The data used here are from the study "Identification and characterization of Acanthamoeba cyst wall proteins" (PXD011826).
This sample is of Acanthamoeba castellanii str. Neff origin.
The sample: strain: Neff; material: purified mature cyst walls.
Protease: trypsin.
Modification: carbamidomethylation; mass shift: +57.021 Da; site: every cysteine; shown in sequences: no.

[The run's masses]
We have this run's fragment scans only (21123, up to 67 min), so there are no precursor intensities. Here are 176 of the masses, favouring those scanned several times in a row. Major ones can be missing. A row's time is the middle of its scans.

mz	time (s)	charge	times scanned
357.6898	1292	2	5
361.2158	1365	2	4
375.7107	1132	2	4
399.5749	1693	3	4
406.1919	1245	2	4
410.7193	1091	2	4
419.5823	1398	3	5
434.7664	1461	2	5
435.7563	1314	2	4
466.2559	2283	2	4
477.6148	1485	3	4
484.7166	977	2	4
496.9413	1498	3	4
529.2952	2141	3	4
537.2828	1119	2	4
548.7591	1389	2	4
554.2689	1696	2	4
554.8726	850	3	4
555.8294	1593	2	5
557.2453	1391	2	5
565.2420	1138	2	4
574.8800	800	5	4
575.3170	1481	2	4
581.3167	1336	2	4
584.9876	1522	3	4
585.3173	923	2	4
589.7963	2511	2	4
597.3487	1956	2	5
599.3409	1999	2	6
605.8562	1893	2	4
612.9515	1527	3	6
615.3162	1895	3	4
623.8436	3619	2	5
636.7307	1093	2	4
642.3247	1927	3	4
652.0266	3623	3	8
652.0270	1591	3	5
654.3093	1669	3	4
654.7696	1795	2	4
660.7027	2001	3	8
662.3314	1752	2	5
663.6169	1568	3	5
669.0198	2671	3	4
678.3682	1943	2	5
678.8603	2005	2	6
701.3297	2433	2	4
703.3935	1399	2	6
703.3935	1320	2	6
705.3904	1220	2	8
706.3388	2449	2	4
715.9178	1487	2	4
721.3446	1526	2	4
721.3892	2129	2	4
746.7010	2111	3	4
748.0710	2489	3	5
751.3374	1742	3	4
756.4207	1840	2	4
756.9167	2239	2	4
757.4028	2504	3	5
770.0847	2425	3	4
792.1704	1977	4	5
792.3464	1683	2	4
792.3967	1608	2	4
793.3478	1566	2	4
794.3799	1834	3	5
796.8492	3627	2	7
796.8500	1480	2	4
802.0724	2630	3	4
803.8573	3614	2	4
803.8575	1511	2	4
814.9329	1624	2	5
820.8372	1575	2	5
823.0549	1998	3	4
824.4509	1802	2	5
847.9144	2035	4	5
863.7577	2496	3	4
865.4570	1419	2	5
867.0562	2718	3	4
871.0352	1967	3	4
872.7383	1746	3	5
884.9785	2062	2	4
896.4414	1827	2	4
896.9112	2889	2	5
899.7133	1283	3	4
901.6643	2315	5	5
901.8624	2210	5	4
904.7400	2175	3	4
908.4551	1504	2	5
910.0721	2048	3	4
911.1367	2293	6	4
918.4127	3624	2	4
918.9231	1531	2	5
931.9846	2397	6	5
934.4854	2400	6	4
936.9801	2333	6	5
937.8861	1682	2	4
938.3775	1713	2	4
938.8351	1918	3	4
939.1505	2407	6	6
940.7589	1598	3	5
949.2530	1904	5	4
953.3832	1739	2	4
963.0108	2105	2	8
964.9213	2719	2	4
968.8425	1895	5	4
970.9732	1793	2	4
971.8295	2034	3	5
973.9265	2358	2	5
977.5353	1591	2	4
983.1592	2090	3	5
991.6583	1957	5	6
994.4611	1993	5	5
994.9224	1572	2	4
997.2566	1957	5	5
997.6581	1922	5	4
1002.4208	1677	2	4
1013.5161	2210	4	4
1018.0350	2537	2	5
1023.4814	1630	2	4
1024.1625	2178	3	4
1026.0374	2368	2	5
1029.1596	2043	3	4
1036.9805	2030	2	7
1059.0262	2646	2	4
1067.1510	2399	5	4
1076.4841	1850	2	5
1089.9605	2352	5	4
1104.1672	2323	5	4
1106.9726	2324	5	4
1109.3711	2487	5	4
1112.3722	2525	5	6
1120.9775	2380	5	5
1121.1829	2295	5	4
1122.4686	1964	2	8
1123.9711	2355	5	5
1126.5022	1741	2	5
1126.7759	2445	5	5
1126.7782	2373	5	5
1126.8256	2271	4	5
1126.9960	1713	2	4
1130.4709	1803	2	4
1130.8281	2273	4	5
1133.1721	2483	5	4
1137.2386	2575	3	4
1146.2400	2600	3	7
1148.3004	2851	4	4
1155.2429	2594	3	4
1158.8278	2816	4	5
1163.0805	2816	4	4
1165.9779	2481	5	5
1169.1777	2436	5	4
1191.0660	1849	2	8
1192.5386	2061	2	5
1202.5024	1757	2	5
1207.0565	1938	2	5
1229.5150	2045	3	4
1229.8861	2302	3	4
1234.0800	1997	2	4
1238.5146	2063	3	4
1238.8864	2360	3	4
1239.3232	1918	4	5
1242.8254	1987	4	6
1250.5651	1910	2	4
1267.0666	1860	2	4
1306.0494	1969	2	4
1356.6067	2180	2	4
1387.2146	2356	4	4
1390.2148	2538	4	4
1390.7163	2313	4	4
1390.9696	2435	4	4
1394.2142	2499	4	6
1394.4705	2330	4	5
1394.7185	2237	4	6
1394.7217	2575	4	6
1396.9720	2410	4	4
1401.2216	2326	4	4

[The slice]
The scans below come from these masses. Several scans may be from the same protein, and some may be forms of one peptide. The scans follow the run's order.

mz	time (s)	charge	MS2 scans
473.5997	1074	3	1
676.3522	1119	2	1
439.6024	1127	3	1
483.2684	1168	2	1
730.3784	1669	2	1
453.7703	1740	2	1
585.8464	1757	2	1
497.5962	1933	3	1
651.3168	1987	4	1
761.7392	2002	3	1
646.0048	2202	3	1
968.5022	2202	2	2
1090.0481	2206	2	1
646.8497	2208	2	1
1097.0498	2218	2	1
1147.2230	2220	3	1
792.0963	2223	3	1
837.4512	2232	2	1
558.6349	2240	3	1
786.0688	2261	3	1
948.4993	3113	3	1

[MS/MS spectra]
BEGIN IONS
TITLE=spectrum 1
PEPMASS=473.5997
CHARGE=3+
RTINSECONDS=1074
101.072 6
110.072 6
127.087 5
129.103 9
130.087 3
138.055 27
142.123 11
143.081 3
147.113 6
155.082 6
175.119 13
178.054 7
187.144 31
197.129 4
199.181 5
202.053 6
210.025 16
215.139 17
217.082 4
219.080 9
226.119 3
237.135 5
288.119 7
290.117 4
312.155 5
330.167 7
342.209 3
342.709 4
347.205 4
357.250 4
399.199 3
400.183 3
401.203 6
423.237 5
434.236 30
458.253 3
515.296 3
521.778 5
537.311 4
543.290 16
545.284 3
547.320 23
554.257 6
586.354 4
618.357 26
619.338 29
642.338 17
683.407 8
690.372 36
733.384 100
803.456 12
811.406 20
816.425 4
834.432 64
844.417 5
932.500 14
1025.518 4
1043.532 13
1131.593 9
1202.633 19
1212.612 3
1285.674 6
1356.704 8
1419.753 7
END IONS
Candidates, best first:
- VHVSPQSPAASPIK selected as M+1 | likely, 80%
Interpreted peaks: y1 at 147.11 | y3 at 357.25 | y6 at 586.35 | y7 at 683.41 | y7++ at 342.21 | b2 at 237.14 | b4 at 423.24 | y1-H2O at 129.10 | y1-NH3 at 130.09 | b11-H2O at 1043.53 | immonium Q at 101.07 | immonium H at 110.07 | y7++ 13C at 342.71

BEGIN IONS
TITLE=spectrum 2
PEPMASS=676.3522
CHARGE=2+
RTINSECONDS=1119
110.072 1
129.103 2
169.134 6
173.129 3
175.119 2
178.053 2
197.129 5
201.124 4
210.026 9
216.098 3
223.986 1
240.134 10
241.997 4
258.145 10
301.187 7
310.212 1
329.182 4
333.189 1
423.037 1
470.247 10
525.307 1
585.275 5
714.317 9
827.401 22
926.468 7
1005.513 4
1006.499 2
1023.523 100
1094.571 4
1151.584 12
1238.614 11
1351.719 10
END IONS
Candidates, best first:
- ISGAPVLEDHSAR | near certain, 99%
Interpreted peaks: y1 at 175.12 | y3 at 333.19 | y4 at 470.25 | y5 at 585.28 | y6 at 714.32 | y7 at 827.40 | y8 at 926.47 | y9 at 1023.52 | y11 at 1151.58 | y12 at 1238.61 | b2 at 201.12 | b3 at 258.15 | b4 at 329.18 | b6 at 525.31 | y9-H2O at 1005.51 | y9-NH3 at 1006.50 | b3-H2O at 240.13 | a2 at 173.13 | a4 at 301.19 | internal PV-CO at 169.13 | internal PV at 197.13 | internal SGA at 216.10 | internal PVL at 310.21 | immonium H at 110.07

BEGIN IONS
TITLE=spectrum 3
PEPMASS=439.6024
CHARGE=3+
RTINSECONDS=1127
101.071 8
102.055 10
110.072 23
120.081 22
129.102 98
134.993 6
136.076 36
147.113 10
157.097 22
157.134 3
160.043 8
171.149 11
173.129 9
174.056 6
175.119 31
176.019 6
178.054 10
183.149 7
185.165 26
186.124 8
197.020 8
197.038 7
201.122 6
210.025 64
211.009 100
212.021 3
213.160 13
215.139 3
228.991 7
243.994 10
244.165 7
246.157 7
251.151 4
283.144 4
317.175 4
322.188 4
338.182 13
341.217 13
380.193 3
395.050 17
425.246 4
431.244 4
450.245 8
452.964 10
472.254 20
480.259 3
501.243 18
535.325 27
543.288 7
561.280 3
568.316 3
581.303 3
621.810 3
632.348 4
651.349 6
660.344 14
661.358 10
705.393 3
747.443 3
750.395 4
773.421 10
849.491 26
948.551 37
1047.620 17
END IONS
Candidates, best first:
- GVIVVGKEPPPPK | near certain, 99%
Interpreted peaks: y1 at 147.11 | y2 at 244.17 | y3 at 341.22 | y5 at 535.33 | y8 at 849.49 | y8++ at 425.25 | y9 at 948.55 | y10 at 1047.62 | b2 at 157.10 | a2 at 129.10 | immonium E at 102.06

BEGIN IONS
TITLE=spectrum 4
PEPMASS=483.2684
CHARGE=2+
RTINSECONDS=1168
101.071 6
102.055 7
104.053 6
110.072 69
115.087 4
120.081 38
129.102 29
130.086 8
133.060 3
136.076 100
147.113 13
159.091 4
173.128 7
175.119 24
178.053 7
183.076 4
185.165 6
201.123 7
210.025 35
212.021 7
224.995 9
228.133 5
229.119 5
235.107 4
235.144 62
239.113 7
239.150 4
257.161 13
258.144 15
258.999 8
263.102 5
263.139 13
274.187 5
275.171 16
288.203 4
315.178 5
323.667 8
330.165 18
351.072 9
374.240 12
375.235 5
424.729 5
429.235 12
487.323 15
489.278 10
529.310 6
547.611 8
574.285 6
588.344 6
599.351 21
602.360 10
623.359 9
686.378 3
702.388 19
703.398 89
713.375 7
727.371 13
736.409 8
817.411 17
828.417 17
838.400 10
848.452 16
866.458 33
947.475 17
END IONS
Candidates, best first:
- VYTDLVQK | near certain, 99%
Interpreted peaks: y1 at 147.11 | y2 at 275.17 | y3 at 374.24 | y4 at 487.32 | y6 at 703.40 | y7 at 866.46 | b2 at 263.14 | y1-H2O at 129.10 | y1-NH3 at 130.09 | y2-H2O at 257.16 | y2-NH3 at 258.14 | y6-NH3 at 686.38 | y7-H2O at 848.45 | y7-H2O++ at 424.73 | b5-H2O at 574.29 | a2 at 235.14 | internal DL-CO at 201.12 | internal VQ at 228.13 | internal DL at 229.12 | internal TDL at 330.17 | internal TDLV at 429.24 | immonium Q at 101.07 | immonium Y at 136.08

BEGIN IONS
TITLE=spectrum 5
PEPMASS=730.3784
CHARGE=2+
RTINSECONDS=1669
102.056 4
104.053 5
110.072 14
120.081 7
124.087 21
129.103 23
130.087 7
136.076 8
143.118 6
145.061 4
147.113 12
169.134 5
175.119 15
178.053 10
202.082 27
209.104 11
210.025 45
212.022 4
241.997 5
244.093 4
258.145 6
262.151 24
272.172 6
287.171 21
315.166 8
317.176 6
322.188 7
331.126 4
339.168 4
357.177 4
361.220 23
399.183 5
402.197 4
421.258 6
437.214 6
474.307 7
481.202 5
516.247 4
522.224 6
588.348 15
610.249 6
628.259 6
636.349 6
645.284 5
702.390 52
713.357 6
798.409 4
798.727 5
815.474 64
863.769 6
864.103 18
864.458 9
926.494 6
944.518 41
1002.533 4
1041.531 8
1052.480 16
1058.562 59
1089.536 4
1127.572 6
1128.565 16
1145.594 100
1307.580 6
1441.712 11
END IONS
Candidates, best first:
- SGGLSNELNNIVSR | near certain, 99%
Interpreted peaks: y1 at 175.12 | y2 at 262.15 | y3 at 361.22 | y4 at 474.31 | y5 at 588.35 | y6 at 702.39 | y7 at 815.47 | y8 at 944.52 | y9 at 1058.56 | y10 at 1145.59 | b2 at 145.06 | b3 at 202.08 | b4 at 315.17 | b5 at 402.20 | b6 at 516.25 | b7 at 645.28 | y9-NH3 at 1041.53 | y10-H2O at 1127.57 | y10-NH3 at 1128.57 | b7-NH3 at 628.26 | a4 at 287.17 | internal NE at 244.09 | internal GLS at 258.15 | internal SNE at 331.13 | internal NEL-H2O at 339.17 | internal NEL at 357.18 | immonium E at 102.06

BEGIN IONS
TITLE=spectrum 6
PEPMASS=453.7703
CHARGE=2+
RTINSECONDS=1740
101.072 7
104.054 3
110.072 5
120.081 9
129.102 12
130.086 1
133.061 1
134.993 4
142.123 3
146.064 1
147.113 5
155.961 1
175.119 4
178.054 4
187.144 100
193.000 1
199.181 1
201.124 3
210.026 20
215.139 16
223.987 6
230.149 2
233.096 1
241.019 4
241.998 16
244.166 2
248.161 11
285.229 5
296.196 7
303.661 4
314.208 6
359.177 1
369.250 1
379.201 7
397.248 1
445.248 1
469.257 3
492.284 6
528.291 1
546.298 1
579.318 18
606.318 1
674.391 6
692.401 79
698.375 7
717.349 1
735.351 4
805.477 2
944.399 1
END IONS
Candidates, best first:
- TILSLMTK | near certain, 99%
Interpreted peaks: y1 at 147.11 | y2 at 248.16 | y3 at 379.20 | y4 at 492.28 | y5 at 579.32 | y6 at 692.40 | b2 at 215.14 | y1-H2O at 129.10 | y1-NH3 at 130.09 | y2-H2O at 230.15 | y6-H2O at 674.39 | b4-H2O at 397.25 | a2 at 187.14 | internal LS at 201.12 | internal MT at 233.10 | internal ILS-H2O at 296.20 | internal ILS at 314.21 | internal LSLM at 445.25 | immonium M at 104.05

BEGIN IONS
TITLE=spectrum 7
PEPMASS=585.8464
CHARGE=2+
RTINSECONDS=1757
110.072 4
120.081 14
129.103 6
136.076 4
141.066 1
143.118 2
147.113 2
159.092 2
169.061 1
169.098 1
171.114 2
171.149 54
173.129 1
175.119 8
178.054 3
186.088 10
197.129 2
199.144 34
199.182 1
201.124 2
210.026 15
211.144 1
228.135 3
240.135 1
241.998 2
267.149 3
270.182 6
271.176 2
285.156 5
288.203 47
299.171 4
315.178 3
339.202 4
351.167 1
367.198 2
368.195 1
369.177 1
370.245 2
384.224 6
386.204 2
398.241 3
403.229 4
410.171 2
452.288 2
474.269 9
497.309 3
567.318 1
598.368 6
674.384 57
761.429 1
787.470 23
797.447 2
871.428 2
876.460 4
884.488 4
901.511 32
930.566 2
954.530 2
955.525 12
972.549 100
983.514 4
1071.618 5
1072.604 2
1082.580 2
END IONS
Candidates, best first:
- VVANLSLADLR | near certain, 99%
Interpreted peaks: y1 at 175.12 | y2 at 288.20 | y3 at 403.23 | y4 at 474.27 | y6 at 674.38 | y7 at 787.47 | y8 at 901.51 | y9 at 972.55 | y10 at 1071.62 | b2 at 199.14 | b3 at 270.18 | b4 at 384.22 | b5 at 497.31 | y2-NH3 at 271.18 | y3-NH3 at 386.20 | y8-NH3 at 884.49 | y9-H2O at 954.53 | y9-NH3 at 955.53 | b4-NH3 at 367.20 | b6-NH3 at 567.32 | a2 at 171.15 | internal VA-CO at 143.12 | internal VA at 171.11 | internal LS-CO at 173.13 | internal AN at 186.09 | internal LS at 201.12 | internal NL at 228.14 | internal VAN at 285.16 | internal ANL at 299.17 | internal VANL at 398.24

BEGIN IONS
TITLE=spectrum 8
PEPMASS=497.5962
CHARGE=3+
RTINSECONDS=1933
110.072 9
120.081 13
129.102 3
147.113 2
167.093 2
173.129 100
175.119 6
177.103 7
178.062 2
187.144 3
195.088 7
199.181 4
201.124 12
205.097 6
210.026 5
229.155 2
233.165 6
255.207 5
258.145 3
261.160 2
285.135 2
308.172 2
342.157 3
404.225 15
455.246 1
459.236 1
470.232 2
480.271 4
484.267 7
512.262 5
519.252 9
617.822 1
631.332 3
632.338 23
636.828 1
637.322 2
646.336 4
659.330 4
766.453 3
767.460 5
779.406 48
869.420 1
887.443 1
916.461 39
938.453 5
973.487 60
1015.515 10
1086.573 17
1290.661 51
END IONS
Candidates, best first:
- SIGFIGHFLDQTR | near certain, 99%
Interpreted peaks: y1 at 175.12 | y3 at 404.23 | y4 at 519.25 | y5 at 632.34 | y6 at 779.41 | y7 at 916.46 | y8 at 973.49 | y9 at 1086.57 | y11 at 1290.66 | b2 at 201.12 | b3 at 258.15 | y11-H2O++ at 636.83 | y11-NH3++ at 637.32 | a2 at 173.13 | internal GH-CO at 167.09 | internal GF-CO at 177.10 | internal GH at 195.09 | internal GF at 205.10 | internal FI-CO at 233.17 | internal FI at 261.16 | internal HF at 285.14 | internal IGH at 308.17 | internal GHF at 342.16 | immonium H at 110.07 | immonium F at 120.08

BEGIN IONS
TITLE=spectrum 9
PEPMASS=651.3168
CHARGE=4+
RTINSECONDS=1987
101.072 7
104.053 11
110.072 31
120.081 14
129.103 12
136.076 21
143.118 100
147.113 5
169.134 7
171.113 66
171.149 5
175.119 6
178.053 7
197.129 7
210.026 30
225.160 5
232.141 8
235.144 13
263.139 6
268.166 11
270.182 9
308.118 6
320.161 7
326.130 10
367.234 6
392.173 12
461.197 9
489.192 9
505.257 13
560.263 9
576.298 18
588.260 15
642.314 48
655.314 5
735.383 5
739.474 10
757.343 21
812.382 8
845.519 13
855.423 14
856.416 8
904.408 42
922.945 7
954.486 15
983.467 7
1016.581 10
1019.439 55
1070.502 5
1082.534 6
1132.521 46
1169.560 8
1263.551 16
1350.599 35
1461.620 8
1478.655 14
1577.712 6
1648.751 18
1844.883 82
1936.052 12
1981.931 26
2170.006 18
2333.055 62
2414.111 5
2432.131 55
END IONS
Candidates, best first:
- AVVYGMHPVAVQSMLDFDHLCGR | near certain, 99%
Interpreted peaks: y1 at 175.12 | y2 at 232.14 | y3 at 392.17 | y4 at 505.26 | y5 at 642.31 | y6 at 757.34 | y7 at 904.41 | y8 at 1019.44 | y9 at 1132.52 | y10 at 1263.55 | y11 at 1350.60 | y12 at 1478.66 | y13 at 1577.71 | y14 at 1648.75 | y16 at 1844.88 | y16++ at 922.95 | y17 at 1981.93 | y19 at 2170.01 | y20 at 2333.06 | y21 at 2432.13 | b2 at 171.11 | b3 at 270.18 | b8 at 855.42 | b9 at 954.49 | y12-NH3 at 1461.62 | y21-H2O at 2414.11 | a2 at 143.12 | internal PV-CO at 169.13 | internal PV at 197.13 | internal VY-CO at 235.14 | internal VY at 263.14 | internal PVA at 268.17 | internal VYG at 320.16 | internal GMH at 326.13 | internal PVAV at 367.23 | internal YGMH at 489.19 | immonium Q at 101.07 | immonium M at 104.05 | immonium H at 110.07 | immonium F at 120.08 | immonium Y at 136.08

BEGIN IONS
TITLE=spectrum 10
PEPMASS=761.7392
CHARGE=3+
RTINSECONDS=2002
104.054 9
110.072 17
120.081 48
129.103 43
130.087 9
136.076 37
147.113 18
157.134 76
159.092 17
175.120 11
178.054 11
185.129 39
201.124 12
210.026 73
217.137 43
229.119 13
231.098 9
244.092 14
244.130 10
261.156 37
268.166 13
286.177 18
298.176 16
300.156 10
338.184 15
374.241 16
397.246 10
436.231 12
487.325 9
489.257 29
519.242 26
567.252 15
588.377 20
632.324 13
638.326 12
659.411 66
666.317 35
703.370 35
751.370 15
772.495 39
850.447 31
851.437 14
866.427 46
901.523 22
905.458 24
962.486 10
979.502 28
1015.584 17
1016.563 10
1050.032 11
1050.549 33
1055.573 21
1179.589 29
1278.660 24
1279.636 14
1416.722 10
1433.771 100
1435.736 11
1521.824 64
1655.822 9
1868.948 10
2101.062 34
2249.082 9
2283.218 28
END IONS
Candidates, best first:
- ALTEAGAHVPSSFNEIATLINK | near certain, 99%
Interpreted peaks: y1 at 147.11 | y2 at 261.16 | y3 at 374.24 | y4 at 487.33 | y5 at 588.38 | y6 at 659.41 | y7 at 772.50 | y9 at 1015.58 | y13 at 1433.77 | y20++ at 1050.03 | b2 at 185.13 | b3 at 286.18 | b8 at 751.37 | b9 at 850.45 | y1-H2O at 129.10 | y1-NH3 at 130.09 | y2-NH3 at 244.13 | y13-NH3 at 1416.72 | b3-H2O at 268.17 | a2 at 157.13 | precursor at 2283.22 | internal TE at 231.10 | internal NE at 244.09 | immonium H at 110.07 | immonium F at 120.08

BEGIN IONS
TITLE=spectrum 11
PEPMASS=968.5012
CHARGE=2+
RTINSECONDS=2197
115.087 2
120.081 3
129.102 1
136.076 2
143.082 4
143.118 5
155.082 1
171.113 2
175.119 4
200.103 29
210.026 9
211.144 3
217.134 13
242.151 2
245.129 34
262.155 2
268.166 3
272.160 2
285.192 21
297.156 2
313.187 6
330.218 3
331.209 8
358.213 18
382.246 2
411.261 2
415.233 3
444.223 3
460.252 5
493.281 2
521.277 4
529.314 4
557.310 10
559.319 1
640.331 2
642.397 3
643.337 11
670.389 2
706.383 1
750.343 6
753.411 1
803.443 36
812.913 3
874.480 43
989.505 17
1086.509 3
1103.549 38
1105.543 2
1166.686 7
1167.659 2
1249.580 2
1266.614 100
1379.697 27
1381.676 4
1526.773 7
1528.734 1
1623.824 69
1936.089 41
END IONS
Candidates, best first:
- AAGLPFIYNDAPFVEGVR | near certain, 99%
Interpreted peaks: y1 at 175.12 | y3 at 331.21 | y4 at 460.25 | y5 at 559.32 | y6 at 706.38 | y7 at 803.44 | y8 at 874.48 | y9 at 989.51 | y10 at 1103.55 | y11 at 1266.61 | y12 at 1379.70 | y13 at 1526.77 | y14 at 1623.82 | b2 at 143.08 | b3 at 200.10 | b4 at 313.19 | b6 at 557.31 | b7 at 670.39 | y11-NH3 at 1249.58 | a2 at 115.09 | a4 at 285.19 | a6 at 529.31 | a7 at 642.40 | internal GL-CO at 143.12 | internal GL at 171.11 | internal LP at 211.14 | internal PF-CO at 217.13 | internal AGL at 242.15 | internal PF at 245.13 | internal GLP at 268.17 | internal LPF at 358.21 | internal GLPF at 415.23 | internal PFIY at 521.28 | internal PFIYND at 750.34 | immonium F at 120.08 | immonium Y at 136.08

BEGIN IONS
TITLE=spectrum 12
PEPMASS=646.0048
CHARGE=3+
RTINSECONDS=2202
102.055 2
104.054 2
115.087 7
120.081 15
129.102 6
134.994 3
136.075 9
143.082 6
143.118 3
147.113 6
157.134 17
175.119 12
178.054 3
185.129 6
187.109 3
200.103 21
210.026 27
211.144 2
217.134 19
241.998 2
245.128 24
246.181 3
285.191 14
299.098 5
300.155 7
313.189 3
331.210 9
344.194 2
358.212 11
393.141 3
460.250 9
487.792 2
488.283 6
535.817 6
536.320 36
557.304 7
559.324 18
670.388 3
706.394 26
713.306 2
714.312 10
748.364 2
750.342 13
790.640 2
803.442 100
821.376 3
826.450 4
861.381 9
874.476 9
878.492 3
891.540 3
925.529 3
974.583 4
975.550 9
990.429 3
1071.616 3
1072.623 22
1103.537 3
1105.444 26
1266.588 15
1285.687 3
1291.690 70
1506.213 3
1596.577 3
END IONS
Same neutral mass as scan 11, in a different charge state and at about the same time. Recurring here: scan 11's y3, y4, y5, y6, y7, y8, y10 and y11.
Candidates, best first:
- AAGLPFIYNDAPFVEGVR | near certain, 99%
Interpreted peaks: y1 at 175.12 | y3 at 331.21 | y4 at 460.25 | y5 at 559.32 | y6 at 706.39 | y7 at 803.44 | y8 at 874.48 | y10 at 1103.54 | y11 at 1266.59 | b2 at 143.08 | b3 at 200.10 | b4 at 313.19 | b6 at 557.30 | b7 at 670.39 | a2 at 115.09 | a4 at 285.19 | internal PFV at 344.19 | internal LPF at 358.21 | internal YND at 393.14 | internal PFIYND at 750.34 | immonium E at 102.06 | immonium F at 120.08 | immonium Y at 136.08

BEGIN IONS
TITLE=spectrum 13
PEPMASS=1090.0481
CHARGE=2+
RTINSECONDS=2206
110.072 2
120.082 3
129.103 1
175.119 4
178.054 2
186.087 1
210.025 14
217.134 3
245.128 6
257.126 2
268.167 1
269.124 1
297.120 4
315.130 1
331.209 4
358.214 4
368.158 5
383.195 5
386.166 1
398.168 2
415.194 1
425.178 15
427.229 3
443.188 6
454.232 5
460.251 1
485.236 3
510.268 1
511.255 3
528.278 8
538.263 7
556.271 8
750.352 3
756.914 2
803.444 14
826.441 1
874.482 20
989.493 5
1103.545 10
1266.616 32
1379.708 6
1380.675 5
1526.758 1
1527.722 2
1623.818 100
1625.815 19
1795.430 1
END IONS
Relative to scan 12, this peptide measures about 243.09 Da heavier. The peaks in common include that scan's y1, y3, y4, y7, y8, y10 and y11. Shifted by that mass: scan 12's b2 to 386.17 (b5 here), b3 to 443.19 (b6 here), b4 to 556.27 (b7 here).
Candidates, best first:
- EGGAAGLPFIYNDAPFVEGVR | near certain, 99%
Interpreted peaks: y1 at 175.12 | y3 at 331.21 | y4 at 460.25 | y7 at 803.44 | y8 at 874.48 | y9 at 989.49 | y10 at 1103.55 | y11 at 1266.62 | y12 at 1379.71 | y13 at 1526.76 | y14 at 1623.82 | b4 at 315.13 | b5 at 386.17 | b6 at 443.19 | b7 at 556.27 | b4-H2O at 297.12 | b5-H2O at 368.16 | b6-H2O at 425.18 | b7-H2O at 538.26 | a6 at 415.19 | a7 at 528.28 | internal GGA at 186.09 | internal PF-CO at 217.13 | internal PF at 245.13 | internal GGAA at 257.13 | internal GLP at 268.17 | internal LPF at 358.21 | internal NDAP at 398.17 | immonium F at 120.08

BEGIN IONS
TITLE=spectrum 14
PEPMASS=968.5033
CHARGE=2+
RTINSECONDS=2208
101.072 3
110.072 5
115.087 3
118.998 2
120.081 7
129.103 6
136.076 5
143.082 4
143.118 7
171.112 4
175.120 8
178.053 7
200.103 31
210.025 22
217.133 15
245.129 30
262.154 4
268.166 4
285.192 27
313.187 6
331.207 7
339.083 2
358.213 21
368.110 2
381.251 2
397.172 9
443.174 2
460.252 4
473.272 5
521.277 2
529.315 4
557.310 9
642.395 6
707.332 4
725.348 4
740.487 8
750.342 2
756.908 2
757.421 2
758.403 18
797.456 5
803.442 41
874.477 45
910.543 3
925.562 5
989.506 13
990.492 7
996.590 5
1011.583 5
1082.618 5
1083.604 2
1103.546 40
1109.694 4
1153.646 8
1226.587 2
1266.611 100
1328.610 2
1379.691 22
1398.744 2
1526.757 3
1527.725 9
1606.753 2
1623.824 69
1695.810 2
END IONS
The same neutral mass as scan 12, in a different charge state and at about the same time. Shared peaks include scan 12's b6, y1, y3, y4, y7, y8, y10 and y11.
Candidates, best first:
- AAGLPFIYNDAPFVEGVR | near certain, 99%
Interpreted peaks: y1 at 175.12 | y3 at 331.21 | y4 at 460.25 | y7 at 803.44 | y8 at 874.48 | y9 at 989.51 | y10 at 1103.55 | y11 at 1266.61 | y12 at 1379.69 | y13 at 1526.76 | y14 at 1623.82 | b2 at 143.08 | b3 at 200.10 | b4 at 313.19 | b6 at 557.31 | a2 at 115.09 | a4 at 285.19 | a6 at 529.32 | internal GL-CO at 143.12 | internal GL at 171.11 | internal PF-CO at 217.13 | internal PF at 245.13 | internal GLP at 268.17 | internal LPF at 358.21 | internal PFIY at 521.28 | internal PFIYND at 750.34 | immonium F at 120.08 | immonium Y at 136.08

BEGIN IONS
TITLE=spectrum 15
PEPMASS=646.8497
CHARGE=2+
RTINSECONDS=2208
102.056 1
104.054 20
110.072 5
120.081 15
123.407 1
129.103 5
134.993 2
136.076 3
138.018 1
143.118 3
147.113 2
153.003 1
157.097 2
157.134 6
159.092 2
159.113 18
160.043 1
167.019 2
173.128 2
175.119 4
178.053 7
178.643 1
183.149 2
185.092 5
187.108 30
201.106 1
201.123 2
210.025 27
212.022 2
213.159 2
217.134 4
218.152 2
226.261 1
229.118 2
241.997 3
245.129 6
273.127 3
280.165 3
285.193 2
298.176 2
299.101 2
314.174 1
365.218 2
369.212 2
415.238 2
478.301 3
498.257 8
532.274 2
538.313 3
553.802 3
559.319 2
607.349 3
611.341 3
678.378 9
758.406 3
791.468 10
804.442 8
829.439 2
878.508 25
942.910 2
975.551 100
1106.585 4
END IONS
Candidates, best first:
- SVMPSLAEIFAK | near certain, 99%
Interpreted peaks: y1 at 147.11 | y2 at 218.15 | y3 at 365.22 | y4 at 478.30 | y5 at 607.35 | y6 at 678.38 | y7 at 791.47 | y8 at 878.51 | y9 at 975.55 | y10 at 1106.59 | y10++ at 553.80 | b2 at 187.11 | y1-H2O at 129.10 | y2-NH3 at 201.12 | a2 at 159.11 | internal PS-CO at 157.10 | internal PS at 185.09 | internal PSL-H2O at 280.17 | internal PSL at 298.18 | internal PSLA at 369.21 | internal PSLAE at 498.26 | internal PSLAEI at 611.34 | immonium E at 102.06 | immonium M at 104.05 | immonium F at 120.08

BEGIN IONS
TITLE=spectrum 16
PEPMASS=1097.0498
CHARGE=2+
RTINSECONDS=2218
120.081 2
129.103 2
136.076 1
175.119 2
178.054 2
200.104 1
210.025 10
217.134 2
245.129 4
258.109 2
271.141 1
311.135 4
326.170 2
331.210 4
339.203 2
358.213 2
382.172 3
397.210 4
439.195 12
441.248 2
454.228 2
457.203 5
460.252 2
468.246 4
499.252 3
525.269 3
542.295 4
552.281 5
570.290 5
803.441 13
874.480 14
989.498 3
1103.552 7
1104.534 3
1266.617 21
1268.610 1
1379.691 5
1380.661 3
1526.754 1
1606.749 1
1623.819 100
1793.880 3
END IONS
Relative to scan 13, this peptide measures about 14.00 Da heavier. Shared peaks include scan 13's y7, y8, y9, y10, y11, y12, y13 and y14.
Candidates, best first:
- E[Methyl]GGAAGLPFIYNDAPFVEGVR | very likely, 85%
Interpreted peaks: y1 at 175.12 | y3 at 331.21 | y4 at 460.25 | y7 at 803.44 | y8 at 874.48 | y9 at 989.50 | y10 at 1103.55 | y10++ at 552.28 | y11 at 1266.62 | y12 at 1379.69 | y13 at 1526.75 | y14 at 1623.82 | b3 at 258.11 | b6 at 457.20 | b7 at 570.29 | y5-NH3 at 542.30 | b4-H2O at 311.14 | b5-H2O at 382.17 | b6-H2O at 439.20 | internal GAA at 200.10 | internal PF-CO at 217.13 | internal PF at 245.13 | internal AGLP at 339.20 | internal LPF at 358.21 | immonium F at 120.08 | immonium Y at 136.08

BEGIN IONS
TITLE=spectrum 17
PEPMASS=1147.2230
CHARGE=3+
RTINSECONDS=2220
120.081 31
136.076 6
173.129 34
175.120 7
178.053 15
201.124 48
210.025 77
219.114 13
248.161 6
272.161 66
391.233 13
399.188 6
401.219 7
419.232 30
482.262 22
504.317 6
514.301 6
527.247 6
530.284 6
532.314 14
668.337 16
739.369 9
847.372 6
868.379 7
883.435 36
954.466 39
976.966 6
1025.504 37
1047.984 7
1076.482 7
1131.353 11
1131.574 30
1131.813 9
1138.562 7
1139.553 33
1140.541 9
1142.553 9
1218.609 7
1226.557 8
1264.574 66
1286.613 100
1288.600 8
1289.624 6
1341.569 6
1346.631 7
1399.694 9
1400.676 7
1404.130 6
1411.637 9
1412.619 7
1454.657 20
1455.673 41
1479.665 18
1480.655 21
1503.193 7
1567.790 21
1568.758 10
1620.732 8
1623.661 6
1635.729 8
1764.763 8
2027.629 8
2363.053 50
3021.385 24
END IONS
Candidates, best first: unassigned

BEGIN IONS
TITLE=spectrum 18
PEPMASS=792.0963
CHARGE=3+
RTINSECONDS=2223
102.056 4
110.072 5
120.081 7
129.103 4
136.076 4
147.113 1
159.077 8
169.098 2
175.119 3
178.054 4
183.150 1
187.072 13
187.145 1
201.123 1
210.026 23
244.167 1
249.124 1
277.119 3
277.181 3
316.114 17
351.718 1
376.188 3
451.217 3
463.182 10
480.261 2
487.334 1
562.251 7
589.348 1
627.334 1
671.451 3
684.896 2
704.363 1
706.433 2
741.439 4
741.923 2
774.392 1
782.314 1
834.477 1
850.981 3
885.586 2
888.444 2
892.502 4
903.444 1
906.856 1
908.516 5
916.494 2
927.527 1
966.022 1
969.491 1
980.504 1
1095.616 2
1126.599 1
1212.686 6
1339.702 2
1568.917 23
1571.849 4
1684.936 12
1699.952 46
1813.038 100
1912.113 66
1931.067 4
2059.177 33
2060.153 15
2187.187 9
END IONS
Candidates, best first:
- DAEFVLMSLRPDDTLAIALRK | near certain, 99%
Interpreted peaks: y1 at 147.11 | y4 at 487.33 | y4++ at 244.17 | y6 at 671.45 | y8 at 885.59 | y11 at 1212.69 | y12++ at 684.90 | y13++ at 741.44 | y14 at 1568.92 | y15 at 1699.95 | y16 at 1813.04 | y17 at 1912.11 | y18 at 2059.18 | b2 at 187.07 | b3 at 316.11 | b4 at 463.18 | b5 at 562.25 | y1-H2O at 129.10 | a2 at 159.08 | internal SL at 201.12 | internal EF-CO at 249.12 | internal EF at 277.12 | internal EFV at 376.19 | immonium E at 102.06 | immonium F at 120.08

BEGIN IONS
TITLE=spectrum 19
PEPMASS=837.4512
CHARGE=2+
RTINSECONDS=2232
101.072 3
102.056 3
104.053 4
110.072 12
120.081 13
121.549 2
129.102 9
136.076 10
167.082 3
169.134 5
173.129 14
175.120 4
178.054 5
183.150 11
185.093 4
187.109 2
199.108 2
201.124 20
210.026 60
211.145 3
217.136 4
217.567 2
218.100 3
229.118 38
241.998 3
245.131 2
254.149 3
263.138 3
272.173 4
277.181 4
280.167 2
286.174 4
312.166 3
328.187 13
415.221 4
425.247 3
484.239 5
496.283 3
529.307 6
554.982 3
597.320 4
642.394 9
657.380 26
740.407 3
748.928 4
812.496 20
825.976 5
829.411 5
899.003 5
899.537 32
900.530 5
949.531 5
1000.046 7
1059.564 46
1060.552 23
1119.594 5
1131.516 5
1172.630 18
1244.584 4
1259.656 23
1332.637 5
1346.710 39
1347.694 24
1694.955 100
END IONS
Candidates, best first:
- DLVSSLCSGLLTVGPR | near certain, 99%
Interpreted peaks: y1 at 175.12 | y2 at 272.17 | y5 at 529.31 | y6 at 642.39 | y8 at 812.50 | y9 at 899.54 | y10 at 1059.56 | y11 at 1172.63 | y12 at 1259.66 | y13 at 1346.71 | b2 at 229.12 | b3 at 328.19 | b4 at 415.22 | y3-NH3 at 312.17 | b5-H2O at 484.24 | b6-H2O at 597.32 | a2 at 201.12 | internal VGP at 254.15

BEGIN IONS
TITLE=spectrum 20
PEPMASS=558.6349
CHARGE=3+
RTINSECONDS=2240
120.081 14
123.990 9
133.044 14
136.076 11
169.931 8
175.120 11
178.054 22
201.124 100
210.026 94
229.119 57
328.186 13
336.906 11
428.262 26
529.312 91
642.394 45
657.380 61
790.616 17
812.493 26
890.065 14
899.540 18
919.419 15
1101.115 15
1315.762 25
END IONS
Same neutral mass as scan 19, at another charge and at about the same time. Recurring here: scan 19's b2, b3, y1, y5, y6, y8 and y9.
Candidates, best first:
- DLVSSLCSGLLTVGPR | near certain, 99%
Interpreted peaks: y1 at 175.12 | y4 at 428.26 | y5 at 529.31 | y6 at 642.39 | y8 at 812.49 | y9 at 899.54 | b2 at 229.12 | b3 at 328.19 | b9 at 919.42 | a2 at 201.12 | immonium C(cam) at 133.04

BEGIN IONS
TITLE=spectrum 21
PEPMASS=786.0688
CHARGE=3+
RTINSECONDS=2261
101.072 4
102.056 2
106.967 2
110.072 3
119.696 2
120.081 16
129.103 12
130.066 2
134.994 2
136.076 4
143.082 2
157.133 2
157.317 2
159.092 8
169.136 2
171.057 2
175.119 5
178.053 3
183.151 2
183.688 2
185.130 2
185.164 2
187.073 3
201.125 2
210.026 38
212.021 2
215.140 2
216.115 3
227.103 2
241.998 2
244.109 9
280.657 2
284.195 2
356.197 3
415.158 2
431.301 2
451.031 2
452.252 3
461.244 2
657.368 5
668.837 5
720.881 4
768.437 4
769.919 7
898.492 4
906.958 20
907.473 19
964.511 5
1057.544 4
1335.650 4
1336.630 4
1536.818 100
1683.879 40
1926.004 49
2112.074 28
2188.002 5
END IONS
Candidates, best first: unidentified

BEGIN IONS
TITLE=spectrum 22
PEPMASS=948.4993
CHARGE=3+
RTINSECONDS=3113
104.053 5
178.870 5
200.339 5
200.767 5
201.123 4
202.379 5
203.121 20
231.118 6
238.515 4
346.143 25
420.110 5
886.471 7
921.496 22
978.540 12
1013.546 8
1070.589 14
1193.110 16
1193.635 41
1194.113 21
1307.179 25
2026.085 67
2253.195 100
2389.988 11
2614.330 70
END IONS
Candidates, best first:
- MVDLMDLALAIVESAGRPEVFNTPVR | toss-up, 60%
Interpreted peaks: y17++ at 921.50 | y19 at 2026.09 | y19++ at 1013.55 | y22++ at 1193.11 | y24++ at 1307.18 | b2 at 231.12 | b3 at 346.14 | a2 at 203.12 | immonium M at 104.05

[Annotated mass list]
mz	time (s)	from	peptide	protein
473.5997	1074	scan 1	VHVSPQSPAASPIK selected as M+1 (uncertain)	ATP-citrate synthase (L8GXB0), if the peptide is right
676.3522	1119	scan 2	ISGAPVLEDHSAR	CBS domain containing protein (L8H2L9)
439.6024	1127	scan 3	GVIVVGKEPPPPK	ATP-citrate synthase (L8GXB0)
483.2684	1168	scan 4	VYTDLVQK	ATP-citrate synthase (L8GXB0)
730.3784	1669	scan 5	SGGLSNELNNIVSR	ATP-citrate synthase (L8GXB0)
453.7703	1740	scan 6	TILSLMTK	ATP-citrate synthase (L8GXB0)
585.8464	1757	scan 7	VVANLSLADLR	CBS domain containing protein (L8H2L9)
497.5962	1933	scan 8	SIGFIGHFLDQTR	ATP-citrate synthase (L8GXB0)
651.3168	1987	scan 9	AVVYGMHPVAVQSMLDFDHLCGR	ATP-citrate synthase (L8GXB0)
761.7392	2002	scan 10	ALTEAGAHVPSSFNEIATLINK	ATP-citrate synthase (L8GXB0)
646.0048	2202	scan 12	AAGLPFIYNDAPFVEGVR	CBS domain containing protein (L8H2L9)
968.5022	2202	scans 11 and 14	AAGLPFIYNDAPFVEGVR	CBS domain containing protein (L8H2L9)
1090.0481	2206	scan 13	EGGAAGLPFIYNDAPFVEGVR	CBS domain containing protein (L8H2L9)
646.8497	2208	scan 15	SVMPSLAEIFAK	ATP-citrate synthase (L8GXB0)
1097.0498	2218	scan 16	E[Methyl]GGAAGLPFIYNDAPFVEGVR	CBS domain containing protein (L8H2L9)
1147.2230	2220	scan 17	not assigned	-
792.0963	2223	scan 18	DAEFVLMSLRPDDTLAIALRK	CBS domain containing protein (L8H2L9)
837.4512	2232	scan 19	DLVSSLCSGLLTVGPR	ATP-citrate synthase (L8GXB0)
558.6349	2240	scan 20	DLVSSLCSGLLTVGPR	ATP-citrate synthase (L8GXB0)
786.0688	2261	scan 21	not assigned	-
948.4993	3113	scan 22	MVDLMDLALAIVESAGRPEVFNTPVR (uncertain)	CBS domain containing protein (L8H2L9), if the peptide is right

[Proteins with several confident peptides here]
- Scans 2, 7, 11, 12, 13, 14, 16 and 18: 5 peptides of CBS domain containing protein (ACA1_267340, L8H2L9). These scans cover residues 19-39, 45-57, 97-117 and 208-218 of its 292 residues. Scan 22 may belong here too.
- Scans 3, 4, 5, 6, 8, 9, 10, 15, 19 and 20: 9 peptides of ATP-citrate synthase (ACA1_058740, L8GXB0). These scans cover residues 330-337, 515-537, 567-578, 687-700, 802-844, 943-958 and 1090-1102 of its 1130 residues. Scan 1 may belong here too.